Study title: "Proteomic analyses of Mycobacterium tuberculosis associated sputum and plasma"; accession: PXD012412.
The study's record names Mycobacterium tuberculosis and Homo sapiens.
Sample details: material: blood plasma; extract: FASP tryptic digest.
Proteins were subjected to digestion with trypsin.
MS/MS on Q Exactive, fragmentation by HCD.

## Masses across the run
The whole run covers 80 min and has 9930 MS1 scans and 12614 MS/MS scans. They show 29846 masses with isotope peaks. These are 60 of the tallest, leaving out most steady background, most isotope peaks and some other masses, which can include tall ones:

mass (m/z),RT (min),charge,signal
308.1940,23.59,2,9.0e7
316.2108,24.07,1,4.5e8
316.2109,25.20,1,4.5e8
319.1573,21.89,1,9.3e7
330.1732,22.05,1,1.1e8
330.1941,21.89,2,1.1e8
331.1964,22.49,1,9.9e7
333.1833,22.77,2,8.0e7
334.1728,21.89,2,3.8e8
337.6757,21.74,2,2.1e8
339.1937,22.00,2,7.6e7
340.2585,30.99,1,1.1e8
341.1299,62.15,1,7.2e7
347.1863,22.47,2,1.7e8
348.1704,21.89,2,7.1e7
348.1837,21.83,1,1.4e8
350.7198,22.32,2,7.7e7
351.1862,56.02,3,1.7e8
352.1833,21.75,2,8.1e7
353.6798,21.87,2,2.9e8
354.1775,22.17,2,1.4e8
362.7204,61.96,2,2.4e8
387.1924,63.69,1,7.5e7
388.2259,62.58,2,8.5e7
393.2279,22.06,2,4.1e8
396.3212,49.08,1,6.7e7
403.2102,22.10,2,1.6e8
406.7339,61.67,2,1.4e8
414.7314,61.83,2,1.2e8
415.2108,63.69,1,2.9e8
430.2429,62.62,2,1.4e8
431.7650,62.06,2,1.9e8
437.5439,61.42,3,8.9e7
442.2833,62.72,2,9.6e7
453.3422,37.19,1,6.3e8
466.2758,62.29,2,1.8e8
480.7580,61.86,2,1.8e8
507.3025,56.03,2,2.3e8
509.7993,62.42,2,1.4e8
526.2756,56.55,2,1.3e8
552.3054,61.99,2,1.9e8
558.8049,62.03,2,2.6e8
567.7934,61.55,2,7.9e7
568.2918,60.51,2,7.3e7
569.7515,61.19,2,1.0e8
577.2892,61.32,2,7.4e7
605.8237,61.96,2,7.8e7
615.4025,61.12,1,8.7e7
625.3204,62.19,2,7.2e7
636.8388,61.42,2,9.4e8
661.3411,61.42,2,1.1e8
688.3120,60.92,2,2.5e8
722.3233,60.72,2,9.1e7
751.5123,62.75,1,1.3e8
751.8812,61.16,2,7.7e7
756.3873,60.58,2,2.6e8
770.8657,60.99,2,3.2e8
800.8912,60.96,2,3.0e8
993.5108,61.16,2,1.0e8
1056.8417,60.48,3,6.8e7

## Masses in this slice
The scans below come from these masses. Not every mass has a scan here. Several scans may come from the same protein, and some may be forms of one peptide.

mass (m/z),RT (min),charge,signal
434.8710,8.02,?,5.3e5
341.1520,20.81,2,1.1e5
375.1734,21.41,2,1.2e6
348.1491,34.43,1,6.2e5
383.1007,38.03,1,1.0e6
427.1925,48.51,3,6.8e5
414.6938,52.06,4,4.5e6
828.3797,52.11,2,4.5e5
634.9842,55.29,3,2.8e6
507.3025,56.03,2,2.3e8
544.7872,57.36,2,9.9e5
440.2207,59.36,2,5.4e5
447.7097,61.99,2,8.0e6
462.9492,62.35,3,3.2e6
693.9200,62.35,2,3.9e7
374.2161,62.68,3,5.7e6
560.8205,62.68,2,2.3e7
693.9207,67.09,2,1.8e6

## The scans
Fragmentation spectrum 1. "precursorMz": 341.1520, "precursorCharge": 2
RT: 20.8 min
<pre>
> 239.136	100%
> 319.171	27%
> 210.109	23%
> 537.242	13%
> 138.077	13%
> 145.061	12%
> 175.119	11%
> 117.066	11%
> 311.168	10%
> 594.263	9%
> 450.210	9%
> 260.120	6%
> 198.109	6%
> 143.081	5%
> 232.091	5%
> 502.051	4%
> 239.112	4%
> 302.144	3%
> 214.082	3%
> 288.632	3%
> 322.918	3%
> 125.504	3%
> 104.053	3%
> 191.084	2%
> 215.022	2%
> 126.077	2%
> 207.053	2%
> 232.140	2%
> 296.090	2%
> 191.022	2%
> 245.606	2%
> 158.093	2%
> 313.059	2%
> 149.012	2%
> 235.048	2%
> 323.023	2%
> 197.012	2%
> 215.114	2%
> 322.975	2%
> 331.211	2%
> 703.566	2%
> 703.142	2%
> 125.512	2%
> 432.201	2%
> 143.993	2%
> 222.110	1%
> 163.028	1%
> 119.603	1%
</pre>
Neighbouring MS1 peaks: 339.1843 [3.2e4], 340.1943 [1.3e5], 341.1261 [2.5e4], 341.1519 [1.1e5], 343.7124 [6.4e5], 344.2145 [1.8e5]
Sequence: SGSMSGR
Posterior probability: 0.99
From: Inter-alpha-trypsin inhibitor heavy chain H4 (ITIH4, Q14624)
Assignments: 175.119 [y1+]; 232.140 [y2+]; 319.171 [y3+]; 450.210 [y4+]; 537.242 [y5+]; 594.263 [y6+]; 145.061 [b2+]; 232.091 [b3+]; 158.093 [y1-NH3+]; 215.114 [y2-NH3+]; 302.144 [y3-NH3+]; 432.201 [y4-H2O+]; 260.120 [y5-H2O++]; 288.632 [y6-H2O++]; 214.082 [b3-H2O+]; 117.066 [a2+]; 104.053 [immonium M]

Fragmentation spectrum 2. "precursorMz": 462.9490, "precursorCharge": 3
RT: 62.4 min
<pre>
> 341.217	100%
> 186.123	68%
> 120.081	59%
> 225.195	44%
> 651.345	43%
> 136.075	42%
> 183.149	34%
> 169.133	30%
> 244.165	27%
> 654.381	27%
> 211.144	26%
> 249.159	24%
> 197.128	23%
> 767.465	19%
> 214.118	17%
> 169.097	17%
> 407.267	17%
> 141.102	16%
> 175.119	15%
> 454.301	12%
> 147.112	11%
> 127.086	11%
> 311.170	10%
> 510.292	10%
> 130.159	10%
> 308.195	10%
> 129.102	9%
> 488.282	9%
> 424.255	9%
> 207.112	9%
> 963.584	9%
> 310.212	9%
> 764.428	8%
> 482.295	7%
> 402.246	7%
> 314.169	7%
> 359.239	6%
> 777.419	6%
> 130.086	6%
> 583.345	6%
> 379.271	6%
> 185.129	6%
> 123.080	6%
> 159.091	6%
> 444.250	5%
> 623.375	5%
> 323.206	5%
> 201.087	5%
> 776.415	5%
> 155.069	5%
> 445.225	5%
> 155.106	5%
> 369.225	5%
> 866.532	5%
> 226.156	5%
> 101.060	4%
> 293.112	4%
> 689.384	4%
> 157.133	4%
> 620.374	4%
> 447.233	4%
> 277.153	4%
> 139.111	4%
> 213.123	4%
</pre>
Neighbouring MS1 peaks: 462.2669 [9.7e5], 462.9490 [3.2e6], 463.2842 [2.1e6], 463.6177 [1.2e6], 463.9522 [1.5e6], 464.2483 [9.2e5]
Sequence: NVPLPVIAELPPK
Posterior probability: 0.99
From: Immunoglobulin heavy constant mu (IGHM, P01871) (or a close relative)
Assignments: 147.112 [y1+]; 244.165 [y2+]; 341.217 [y3+]; 454.301 [y4+]; 583.345 [y5+]; 654.381 [y6+]; 767.465 [y7+]; 866.532 [y8+]; 963.584 [y9+]; 482.295 [y9++]; 214.118 [b2+]; 311.170 [b3+]; 424.255 [b4+]; 620.374 [b6+]; 129.102 [y1-H2O+]; 130.086 [y1-NH3+]; 226.156 [y2-H2O+]; 323.206 [y3-H2O+]; 186.123 [a2+]; 308.195 [internal-PLP]; 310.212 [internal-VPL]; 314.169 [internal-IAE]; 407.267 [internal-VPLP]; 510.292 [internal-PVIAE]; 623.375 [internal-PVIAEL]

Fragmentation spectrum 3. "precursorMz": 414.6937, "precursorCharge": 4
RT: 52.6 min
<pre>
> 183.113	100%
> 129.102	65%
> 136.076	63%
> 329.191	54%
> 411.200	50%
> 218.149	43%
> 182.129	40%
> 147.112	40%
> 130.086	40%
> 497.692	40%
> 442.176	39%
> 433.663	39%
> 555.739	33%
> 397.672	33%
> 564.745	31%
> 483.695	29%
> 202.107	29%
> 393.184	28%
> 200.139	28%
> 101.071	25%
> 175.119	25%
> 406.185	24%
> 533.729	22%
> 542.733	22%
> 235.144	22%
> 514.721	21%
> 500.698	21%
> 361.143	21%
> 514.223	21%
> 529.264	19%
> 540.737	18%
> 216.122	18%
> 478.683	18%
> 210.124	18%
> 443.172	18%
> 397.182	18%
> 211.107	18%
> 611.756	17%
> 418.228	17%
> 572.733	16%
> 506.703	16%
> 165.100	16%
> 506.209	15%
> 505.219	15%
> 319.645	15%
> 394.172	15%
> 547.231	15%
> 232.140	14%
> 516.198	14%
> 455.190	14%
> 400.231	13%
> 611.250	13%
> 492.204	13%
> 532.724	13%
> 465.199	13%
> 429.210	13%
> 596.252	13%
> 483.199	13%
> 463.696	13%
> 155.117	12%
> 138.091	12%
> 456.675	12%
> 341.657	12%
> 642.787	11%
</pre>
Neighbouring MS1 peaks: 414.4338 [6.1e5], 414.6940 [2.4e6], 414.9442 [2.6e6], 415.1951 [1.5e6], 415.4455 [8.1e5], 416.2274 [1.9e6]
Sequence: QVGSGVTTDQVQAEAK, carrying a calcium ion in place of two protons (+37.947 Da) at an undetermined site
Posterior probability: 0.90
From: Immunoglobulin heavy constant mu (IGHM, P01871) (or a close relative)
Assignments: 147.112 [y1+]; 218.149 [y2+]; 418.228 [y4+]; 463.696 [y8++]; 514.223 [y9++]; 564.745 [y10++]; 642.787 [y12++]; 429.210 [b5+]; 129.102 [y1-H2O+]; 130.086 [y1-NH3+]; 529.264 [y5-NH3+]; 455.190 [y8-NH3++]; 505.219 [y9-H2O++]; 555.739 [y10-H2O++]; 210.124 [b2-H2O+]; 211.107 [b2-NH3+]; 411.200 [b5-H2O+]; 101.071 [a1+]; 200.139 [a2+]; 514.721 [y9++ isotope]

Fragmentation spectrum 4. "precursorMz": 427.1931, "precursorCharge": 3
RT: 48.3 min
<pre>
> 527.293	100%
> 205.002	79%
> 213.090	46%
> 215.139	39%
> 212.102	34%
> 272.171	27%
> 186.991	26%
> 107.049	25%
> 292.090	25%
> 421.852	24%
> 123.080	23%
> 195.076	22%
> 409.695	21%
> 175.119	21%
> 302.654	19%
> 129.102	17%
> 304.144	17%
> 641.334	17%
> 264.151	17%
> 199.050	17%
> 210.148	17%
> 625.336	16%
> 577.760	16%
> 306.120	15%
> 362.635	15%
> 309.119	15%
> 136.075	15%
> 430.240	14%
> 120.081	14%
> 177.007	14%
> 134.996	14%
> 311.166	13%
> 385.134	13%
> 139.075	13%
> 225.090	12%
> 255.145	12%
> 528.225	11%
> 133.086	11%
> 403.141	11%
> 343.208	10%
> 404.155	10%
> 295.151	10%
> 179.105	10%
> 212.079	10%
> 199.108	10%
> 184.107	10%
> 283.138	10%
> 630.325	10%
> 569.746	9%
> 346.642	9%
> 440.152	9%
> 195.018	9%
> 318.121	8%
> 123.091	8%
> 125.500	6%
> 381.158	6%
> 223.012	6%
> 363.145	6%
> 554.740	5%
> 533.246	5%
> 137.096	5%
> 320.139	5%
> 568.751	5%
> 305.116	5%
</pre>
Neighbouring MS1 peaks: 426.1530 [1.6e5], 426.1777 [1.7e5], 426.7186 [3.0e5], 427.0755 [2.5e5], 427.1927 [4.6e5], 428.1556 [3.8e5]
Sequence: unidentified

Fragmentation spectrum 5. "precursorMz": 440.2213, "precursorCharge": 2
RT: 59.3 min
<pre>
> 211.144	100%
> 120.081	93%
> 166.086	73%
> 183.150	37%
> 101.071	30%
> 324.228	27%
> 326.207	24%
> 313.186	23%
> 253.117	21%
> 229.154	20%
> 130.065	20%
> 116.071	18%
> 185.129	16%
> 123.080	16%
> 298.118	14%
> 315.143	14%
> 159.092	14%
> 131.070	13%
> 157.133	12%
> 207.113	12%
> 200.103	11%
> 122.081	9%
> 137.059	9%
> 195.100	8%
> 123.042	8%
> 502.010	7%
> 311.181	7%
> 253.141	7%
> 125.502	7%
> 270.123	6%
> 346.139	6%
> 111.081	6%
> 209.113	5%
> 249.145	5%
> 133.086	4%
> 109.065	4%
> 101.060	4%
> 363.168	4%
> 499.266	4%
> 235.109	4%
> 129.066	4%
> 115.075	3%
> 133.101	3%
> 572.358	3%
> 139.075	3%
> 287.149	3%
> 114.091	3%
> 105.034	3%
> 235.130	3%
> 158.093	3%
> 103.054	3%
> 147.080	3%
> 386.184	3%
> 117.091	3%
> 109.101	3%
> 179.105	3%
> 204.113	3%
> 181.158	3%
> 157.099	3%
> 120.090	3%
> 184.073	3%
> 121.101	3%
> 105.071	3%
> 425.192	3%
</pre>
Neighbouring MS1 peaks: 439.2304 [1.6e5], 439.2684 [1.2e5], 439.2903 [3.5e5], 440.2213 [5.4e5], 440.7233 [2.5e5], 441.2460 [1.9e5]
Sequence: IAQWQSF
Posterior probability: 0.95
From: Alpha-2-macroglobulin (A2M, P01023)
Assignments: 166.086 [y1+]; 253.117 [y2+]; 185.129 [b2+]; 313.186 [b3+]; 499.266 [b4+]; 235.109 [y2-H2O+]; 363.168 [y3-H2O+]; 157.133 [a2+]; 386.184 [internal-AQW]; 101.071 [immonium Q]; 120.081 [immonium F]; 159.092 [immonium W]

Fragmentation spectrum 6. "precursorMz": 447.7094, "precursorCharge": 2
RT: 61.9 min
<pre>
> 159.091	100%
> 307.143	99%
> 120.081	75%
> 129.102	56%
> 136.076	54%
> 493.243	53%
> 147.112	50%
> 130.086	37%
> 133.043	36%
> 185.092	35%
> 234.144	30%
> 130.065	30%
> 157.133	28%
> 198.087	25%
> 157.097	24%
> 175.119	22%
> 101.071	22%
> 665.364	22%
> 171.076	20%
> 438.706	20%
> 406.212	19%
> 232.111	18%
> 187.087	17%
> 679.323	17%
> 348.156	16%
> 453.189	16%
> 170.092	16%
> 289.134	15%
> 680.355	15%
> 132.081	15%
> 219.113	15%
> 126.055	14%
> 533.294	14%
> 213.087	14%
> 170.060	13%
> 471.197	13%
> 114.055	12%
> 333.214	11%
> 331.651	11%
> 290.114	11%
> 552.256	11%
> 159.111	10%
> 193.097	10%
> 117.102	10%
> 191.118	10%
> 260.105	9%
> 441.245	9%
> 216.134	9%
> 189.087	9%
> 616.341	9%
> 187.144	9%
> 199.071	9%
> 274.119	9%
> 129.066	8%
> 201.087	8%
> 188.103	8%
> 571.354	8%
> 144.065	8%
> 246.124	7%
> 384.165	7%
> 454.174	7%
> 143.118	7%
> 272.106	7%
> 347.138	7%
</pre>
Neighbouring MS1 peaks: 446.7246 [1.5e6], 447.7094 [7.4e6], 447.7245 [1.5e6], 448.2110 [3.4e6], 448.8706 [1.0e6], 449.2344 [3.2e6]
Sequence: QSWSVC[+57.0215]K
Posterior probability: 0.99
From: Apolipoprotein B-100 (APOB, P04114)
Assignments: 147.112 [y1+]; 307.143 [y2+]; 406.212 [y3+]; 493.243 [y4+]; 679.323 [y5+]; 129.102 [y1-H2O+]; 130.086 [y1-NH3+]; 289.134 [y2-H2O+]; 290.114 [y2-NH3+]; 331.651 [y5-NH3++]; 198.087 [b2-H2O+]; 199.071 [b2-NH3+]; 384.165 [b3-H2O+]; 471.197 [b4-H2O+]; 101.071 [a1+]; 188.103 [a2+]; 438.706 [parent-H2O++]; 347.138 [internal-SVC[+57.0215]]; 133.043 [immonium C(cam)]; 159.091 [immonium W]

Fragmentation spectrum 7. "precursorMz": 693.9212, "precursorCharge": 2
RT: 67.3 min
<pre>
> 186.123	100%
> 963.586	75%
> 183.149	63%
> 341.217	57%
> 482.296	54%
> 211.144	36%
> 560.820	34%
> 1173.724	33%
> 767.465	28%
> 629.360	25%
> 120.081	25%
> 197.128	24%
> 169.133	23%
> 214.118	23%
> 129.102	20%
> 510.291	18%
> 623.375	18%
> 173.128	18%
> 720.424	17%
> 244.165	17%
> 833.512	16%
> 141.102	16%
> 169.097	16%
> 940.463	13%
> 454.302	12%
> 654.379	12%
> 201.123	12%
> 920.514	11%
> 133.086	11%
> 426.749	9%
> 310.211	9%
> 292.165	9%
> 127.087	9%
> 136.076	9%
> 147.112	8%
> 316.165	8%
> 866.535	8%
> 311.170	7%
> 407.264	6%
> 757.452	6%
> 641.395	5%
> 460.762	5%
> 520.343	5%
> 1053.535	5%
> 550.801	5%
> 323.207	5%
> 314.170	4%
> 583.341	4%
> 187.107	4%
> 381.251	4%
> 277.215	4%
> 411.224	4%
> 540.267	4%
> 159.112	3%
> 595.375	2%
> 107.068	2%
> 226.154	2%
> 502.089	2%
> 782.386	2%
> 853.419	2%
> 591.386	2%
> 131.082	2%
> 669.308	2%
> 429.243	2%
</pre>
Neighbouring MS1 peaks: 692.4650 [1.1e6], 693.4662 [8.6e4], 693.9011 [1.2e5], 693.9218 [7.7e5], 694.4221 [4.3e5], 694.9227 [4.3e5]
The same neutral mass as scan 2, at another charge, but 5 min later. Shared peaks include that scan's y3+, y4+, y5+, y6+, y7+, y8+, y9+ and y9++.
Sequence: NVPLPVIAELPPK
Posterior probability: 0.99
From: Immunoglobulin heavy constant mu (IGHM, P01871) (or a close relative)
Assignments: 147.112 [y1+]; 244.165 [y2+]; 341.217 [y3+]; 454.302 [y4+]; 583.341 [y5+]; 654.379 [y6+]; 767.465 [y7+]; 866.535 [y8+]; 963.586 [y9+]; 482.296 [y9++]; 1173.724 [y11+]; 214.118 [b2+]; 311.170 [b3+]; 129.102 [y1-H2O+]; 226.154 [y2-H2O+]; 323.207 [y3-H2O+]; 186.123 [a2+]; 169.133 [internal-VP-CO]; 183.149 [internal-PL-CO]; 197.128 [internal-VP]; 211.144 [internal-PL]; 310.211 [internal-VPL]; 314.170 [internal-IAE]; 381.251 [internal-PVIA]; 407.264 [internal-VPLP]; 411.224 [internal-AELP]; 510.291 [internal-PVIAE]; 591.386 [internal-PLPVIA]; 623.375 [internal-PVIAEL]

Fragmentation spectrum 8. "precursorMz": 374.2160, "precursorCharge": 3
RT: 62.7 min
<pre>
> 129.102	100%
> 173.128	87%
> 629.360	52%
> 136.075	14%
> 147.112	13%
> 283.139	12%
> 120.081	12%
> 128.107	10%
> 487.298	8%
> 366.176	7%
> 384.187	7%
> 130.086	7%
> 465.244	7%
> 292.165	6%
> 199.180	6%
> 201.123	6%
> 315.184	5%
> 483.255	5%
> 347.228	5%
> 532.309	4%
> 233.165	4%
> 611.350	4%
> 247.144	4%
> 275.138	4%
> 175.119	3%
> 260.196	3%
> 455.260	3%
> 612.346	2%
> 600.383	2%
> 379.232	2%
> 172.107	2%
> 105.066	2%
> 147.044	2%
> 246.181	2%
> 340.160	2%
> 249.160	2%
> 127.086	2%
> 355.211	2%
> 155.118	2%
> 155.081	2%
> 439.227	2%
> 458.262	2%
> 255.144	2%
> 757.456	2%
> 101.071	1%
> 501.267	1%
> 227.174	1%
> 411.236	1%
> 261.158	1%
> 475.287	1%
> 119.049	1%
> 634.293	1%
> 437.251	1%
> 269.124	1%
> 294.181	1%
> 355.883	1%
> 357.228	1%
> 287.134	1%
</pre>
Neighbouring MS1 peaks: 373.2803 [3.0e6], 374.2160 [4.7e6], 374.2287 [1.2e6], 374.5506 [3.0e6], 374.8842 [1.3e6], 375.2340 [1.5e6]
Sequence: SIYKPGQTVK
Posterior probability: 0.99
From: Alpha-2-macroglobulin (A2M, P01023)
Assignments: 147.112 [y1+]; 246.181 [y2+]; 347.228 [y3+]; 475.287 [y4+]; 532.309 [y5+]; 629.360 [y6+]; 315.184 [y6++]; 757.456 [y7+]; 379.232 [y7++]; 201.123 [b2+]; 129.102 [y1-H2O+]; 130.086 [y1-NH3+]; 458.262 [y4-NH3+]; 611.350 [y6-H2O+]; 173.128 [a2+]; 127.086 [internal-PG-CO]; 155.081 [internal-PG]; 269.124 [internal-GQT-H2O]; 283.139 [internal-PGQ]; 287.134 [internal-GQT]; 292.165 [internal-YK]; 384.187 [internal-PGQT]; 411.236 [internal-KPGQ]; 483.255 [internal-PGQTV]; 101.071 [immonium Q]; 136.075 [immonium Y]

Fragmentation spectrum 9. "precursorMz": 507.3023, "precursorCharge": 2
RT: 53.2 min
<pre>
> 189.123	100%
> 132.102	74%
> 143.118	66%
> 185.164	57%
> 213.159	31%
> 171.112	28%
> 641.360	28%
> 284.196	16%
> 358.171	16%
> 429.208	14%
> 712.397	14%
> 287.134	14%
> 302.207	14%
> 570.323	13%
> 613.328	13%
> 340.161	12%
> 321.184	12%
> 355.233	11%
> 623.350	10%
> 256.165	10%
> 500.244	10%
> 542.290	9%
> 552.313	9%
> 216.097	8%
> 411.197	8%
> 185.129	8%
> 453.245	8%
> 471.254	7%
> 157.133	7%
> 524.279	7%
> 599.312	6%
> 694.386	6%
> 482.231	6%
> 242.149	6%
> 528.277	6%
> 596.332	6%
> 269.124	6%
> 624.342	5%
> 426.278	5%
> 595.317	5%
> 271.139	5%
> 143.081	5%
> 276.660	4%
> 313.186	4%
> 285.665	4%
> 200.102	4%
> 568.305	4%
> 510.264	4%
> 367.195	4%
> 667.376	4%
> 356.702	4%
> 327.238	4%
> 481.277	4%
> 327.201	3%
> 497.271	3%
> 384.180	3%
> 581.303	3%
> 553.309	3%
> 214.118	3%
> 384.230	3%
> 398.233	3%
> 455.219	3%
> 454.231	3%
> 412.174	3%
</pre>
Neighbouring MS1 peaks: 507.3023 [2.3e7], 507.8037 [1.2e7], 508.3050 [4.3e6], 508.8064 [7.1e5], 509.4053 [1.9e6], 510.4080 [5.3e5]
Sequence: LVAASQAALGL
Posterior probability: 0.99
From: Albumin (ALB, P02768)
Assignments: 132.102 [y1+]; 189.123 [y2+]; 302.207 [y3+]; 213.159 [b2+]; 284.196 [b3+]; 355.233 [b4+]; 570.323 [b6+]; 641.360 [b7+]; 712.397 [b8+]; 171.112 [y2-H2O+]; 552.313 [b6-H2O+]; 623.350 [b7-H2O+]; 694.386 [b8-H2O+]; 185.164 [a2+]; 327.238 [a4+]; 143.081 [internal-AA]; 157.133 [internal-AL-CO]; 185.129 [internal-AL]; 200.102 [internal-QA]; 216.097 [internal-SQ]; 242.149 [internal-VAA]; 256.165 [internal-AAL]; 269.124 [internal-ASQ-H2O]; 271.139 [internal-QAA]; 287.134 [internal-ASQ]; 313.186 [internal-AALG]; 358.171 [internal-AASQ]

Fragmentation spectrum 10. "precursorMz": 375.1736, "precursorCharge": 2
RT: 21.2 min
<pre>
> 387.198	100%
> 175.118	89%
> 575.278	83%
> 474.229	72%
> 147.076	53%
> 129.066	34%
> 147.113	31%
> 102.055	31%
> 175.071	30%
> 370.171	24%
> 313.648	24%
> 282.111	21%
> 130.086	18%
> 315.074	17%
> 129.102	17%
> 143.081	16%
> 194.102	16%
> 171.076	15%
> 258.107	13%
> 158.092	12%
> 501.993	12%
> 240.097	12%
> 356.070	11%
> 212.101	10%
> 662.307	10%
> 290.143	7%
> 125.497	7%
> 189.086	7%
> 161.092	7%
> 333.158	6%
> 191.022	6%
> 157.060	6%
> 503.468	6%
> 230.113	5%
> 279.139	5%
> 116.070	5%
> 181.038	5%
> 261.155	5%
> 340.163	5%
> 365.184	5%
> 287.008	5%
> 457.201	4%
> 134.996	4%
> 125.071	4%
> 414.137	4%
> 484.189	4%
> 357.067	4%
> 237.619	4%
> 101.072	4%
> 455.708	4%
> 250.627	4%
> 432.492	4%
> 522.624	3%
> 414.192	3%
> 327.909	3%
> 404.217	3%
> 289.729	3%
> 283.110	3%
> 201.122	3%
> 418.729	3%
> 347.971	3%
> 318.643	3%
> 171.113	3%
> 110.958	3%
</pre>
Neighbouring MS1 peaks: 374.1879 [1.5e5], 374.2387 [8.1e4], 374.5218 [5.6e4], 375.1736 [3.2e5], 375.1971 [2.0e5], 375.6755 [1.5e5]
Sequence: SSTSPDR
Posterior probability: 0.99
From: Alpha-1B-glycoprotein (A1BG, P04217)
Assignments: 175.118 [y1+]; 290.143 [y2+]; 387.198 [y3+]; 474.229 [y4+]; 237.619 [y4++]; 575.278 [y5+]; 662.307 [y6+]; 175.071 [b2+]; 158.092 [y1-NH3+]; 370.171 [y3-NH3+]; 457.201 [y4-NH3+]; 279.139 [y5-H2O++]; 157.060 [b2-H2O+]; 258.107 [b3-H2O+]; 147.076 [a2+]; 161.092 [internal-ST-CO]; 171.076 [internal-ST-H2O]; 189.086 [internal-ST]

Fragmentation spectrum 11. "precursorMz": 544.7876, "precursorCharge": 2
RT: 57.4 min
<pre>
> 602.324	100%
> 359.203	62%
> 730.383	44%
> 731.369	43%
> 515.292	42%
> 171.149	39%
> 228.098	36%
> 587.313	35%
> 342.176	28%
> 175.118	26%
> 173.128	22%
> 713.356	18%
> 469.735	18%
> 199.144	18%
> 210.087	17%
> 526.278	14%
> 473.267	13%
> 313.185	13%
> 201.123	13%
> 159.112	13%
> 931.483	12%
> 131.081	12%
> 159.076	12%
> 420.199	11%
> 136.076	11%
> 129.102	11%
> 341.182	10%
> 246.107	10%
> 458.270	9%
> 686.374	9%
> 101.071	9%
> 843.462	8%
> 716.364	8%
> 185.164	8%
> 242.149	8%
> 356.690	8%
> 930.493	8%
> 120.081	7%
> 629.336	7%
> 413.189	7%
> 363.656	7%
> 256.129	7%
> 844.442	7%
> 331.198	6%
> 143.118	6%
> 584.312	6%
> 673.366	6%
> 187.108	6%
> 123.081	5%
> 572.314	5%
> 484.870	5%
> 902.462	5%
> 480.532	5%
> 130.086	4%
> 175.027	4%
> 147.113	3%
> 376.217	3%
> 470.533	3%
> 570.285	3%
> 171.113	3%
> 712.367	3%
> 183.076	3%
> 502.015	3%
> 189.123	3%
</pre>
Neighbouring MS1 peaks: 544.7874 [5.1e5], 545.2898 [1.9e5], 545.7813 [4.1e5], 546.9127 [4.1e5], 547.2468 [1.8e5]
Sequence: ASSQISGVPSR
Posterior probability: 0.65
Other contenders: ASQSISGVPSR, probability 0.10
The order of two neighbouring residues is in doubt.
Assignments for the first candidate: 175.118 [y1+]; 359.203 [y3+]; 458.270 [y4+]; 515.292 [y5+]; 602.324 [y6+]; 843.462 [y8+]; 930.493 [y9+]; 159.076 [b2+]; 246.107 [b3+]; 342.176 [y3-NH3+]; 584.312 [y6-H2O+]; 228.098 [b3-H2O+]; 712.367 [b8-H2O+]; 131.081 [a2+]; 173.128 [internal-IS-CO]; 201.123 [internal-IS]; 242.149 [internal-QI]; 341.182 [internal-SGVP]; 101.071 [immonium Q]

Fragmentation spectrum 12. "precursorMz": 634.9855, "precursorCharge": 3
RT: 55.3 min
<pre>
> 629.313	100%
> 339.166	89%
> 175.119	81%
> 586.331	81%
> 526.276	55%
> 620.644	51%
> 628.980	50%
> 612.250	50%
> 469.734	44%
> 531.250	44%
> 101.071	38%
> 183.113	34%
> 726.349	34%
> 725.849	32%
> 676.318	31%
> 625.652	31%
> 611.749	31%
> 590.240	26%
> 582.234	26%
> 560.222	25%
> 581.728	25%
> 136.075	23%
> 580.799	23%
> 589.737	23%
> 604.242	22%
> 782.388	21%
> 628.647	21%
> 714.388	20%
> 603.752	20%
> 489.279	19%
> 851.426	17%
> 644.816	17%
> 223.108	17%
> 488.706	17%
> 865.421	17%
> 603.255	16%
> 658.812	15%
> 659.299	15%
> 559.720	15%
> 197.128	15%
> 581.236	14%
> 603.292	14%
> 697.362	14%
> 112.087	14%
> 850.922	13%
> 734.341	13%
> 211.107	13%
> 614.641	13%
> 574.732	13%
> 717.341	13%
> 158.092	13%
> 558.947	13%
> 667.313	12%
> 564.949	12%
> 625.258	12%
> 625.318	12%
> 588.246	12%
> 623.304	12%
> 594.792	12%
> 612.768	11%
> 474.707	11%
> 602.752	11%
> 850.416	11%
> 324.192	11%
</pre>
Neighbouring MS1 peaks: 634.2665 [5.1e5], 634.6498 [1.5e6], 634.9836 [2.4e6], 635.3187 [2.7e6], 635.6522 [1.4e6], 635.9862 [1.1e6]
Sequence: no confident match

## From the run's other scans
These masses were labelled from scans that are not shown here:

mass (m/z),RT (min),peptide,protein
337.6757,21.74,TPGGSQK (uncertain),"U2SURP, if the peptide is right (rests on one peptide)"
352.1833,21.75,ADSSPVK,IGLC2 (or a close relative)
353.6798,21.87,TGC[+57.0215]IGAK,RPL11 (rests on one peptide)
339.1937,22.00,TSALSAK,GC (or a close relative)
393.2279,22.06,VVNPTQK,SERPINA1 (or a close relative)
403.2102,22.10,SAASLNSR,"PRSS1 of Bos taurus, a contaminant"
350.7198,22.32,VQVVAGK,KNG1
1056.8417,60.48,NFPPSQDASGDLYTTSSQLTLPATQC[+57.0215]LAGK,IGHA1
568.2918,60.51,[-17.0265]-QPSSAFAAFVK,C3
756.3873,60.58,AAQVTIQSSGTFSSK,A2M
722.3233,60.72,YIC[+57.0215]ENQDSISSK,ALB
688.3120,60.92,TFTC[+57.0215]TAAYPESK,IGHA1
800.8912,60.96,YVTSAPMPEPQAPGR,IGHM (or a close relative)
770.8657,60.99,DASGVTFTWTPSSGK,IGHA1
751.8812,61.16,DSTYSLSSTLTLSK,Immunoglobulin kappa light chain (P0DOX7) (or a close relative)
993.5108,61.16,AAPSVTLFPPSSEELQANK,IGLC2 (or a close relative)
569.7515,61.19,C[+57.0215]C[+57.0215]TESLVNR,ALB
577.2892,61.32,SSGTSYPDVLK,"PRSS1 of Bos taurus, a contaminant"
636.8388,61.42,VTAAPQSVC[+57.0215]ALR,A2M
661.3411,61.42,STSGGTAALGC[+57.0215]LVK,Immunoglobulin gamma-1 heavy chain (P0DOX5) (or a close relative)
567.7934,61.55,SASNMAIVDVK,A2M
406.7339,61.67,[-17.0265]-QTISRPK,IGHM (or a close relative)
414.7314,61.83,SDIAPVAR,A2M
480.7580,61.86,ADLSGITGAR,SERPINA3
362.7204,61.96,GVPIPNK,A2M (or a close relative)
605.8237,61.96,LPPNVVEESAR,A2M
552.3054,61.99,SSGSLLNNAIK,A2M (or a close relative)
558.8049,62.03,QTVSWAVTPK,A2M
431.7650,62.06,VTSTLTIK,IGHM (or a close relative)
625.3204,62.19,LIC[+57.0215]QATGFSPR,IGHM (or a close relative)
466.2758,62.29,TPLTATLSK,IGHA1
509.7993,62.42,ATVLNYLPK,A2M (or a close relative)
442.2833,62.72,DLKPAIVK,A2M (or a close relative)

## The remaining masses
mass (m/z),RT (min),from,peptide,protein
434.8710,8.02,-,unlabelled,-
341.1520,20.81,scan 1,SGSMSGR,ITIH4
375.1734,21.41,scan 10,SSTSPDR,A1BG
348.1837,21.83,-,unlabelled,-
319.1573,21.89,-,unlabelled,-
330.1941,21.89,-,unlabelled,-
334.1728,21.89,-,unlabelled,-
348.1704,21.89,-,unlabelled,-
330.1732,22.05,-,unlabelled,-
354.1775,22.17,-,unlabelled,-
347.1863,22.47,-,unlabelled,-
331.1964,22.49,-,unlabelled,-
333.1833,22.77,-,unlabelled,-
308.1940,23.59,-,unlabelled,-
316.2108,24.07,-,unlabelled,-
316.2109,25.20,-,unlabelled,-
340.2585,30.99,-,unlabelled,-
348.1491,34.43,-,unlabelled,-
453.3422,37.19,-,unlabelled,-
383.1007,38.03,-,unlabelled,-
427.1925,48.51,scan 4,unlabelled,-
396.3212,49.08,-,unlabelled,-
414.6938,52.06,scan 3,QVGSGVTTDQVQAEAK + a calcium ion in place of two protons (+37.947 Da) (site open),IGHM (or a close relative)
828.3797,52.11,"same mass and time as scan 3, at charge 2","QVGSGVTTDQVQAEAK plus a calcium ion in place of two protons (+37.947 Da), site not determined",IGHM (or a close relative)
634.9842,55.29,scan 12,unlabelled,-
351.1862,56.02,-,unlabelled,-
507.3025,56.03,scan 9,LVAASQAALGL,ALB
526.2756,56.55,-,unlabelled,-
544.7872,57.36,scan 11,ASSQISGVPSR (uncertain),-
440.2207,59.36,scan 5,IAQWQSF,A2M
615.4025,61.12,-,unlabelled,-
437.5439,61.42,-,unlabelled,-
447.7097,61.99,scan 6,QSWSVC[+57.0215]K,APOB
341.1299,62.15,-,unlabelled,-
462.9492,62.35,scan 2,NVPLPVIAELPPK,IGHM (or a close relative)
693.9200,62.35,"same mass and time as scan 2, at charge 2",NVPLPVIAELPPK,IGHM (or a close relative)
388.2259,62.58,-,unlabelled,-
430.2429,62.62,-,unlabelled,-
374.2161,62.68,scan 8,SIYKPGQTVK,A2M
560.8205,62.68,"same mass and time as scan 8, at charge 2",SIYKPGQTVK,A2M
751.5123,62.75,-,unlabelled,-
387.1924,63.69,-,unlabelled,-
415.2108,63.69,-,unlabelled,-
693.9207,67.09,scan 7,NVPLPVIAELPPK,IGHM (or a close relative)

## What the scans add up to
- Scans 2, 3 and 7: 2 peptides of Immunoglobulin heavy constant mu (IGHM, P01871). These scans cover residues 100-112 and 154-169 of its 474 residues. Each could also come from a close relative.
- Scans 5 and 8: 2 peptides of Alpha-2-macroglobulin (A2M, P01023). These scans cover residues 136-145 and 175-181 of its 1474 residues.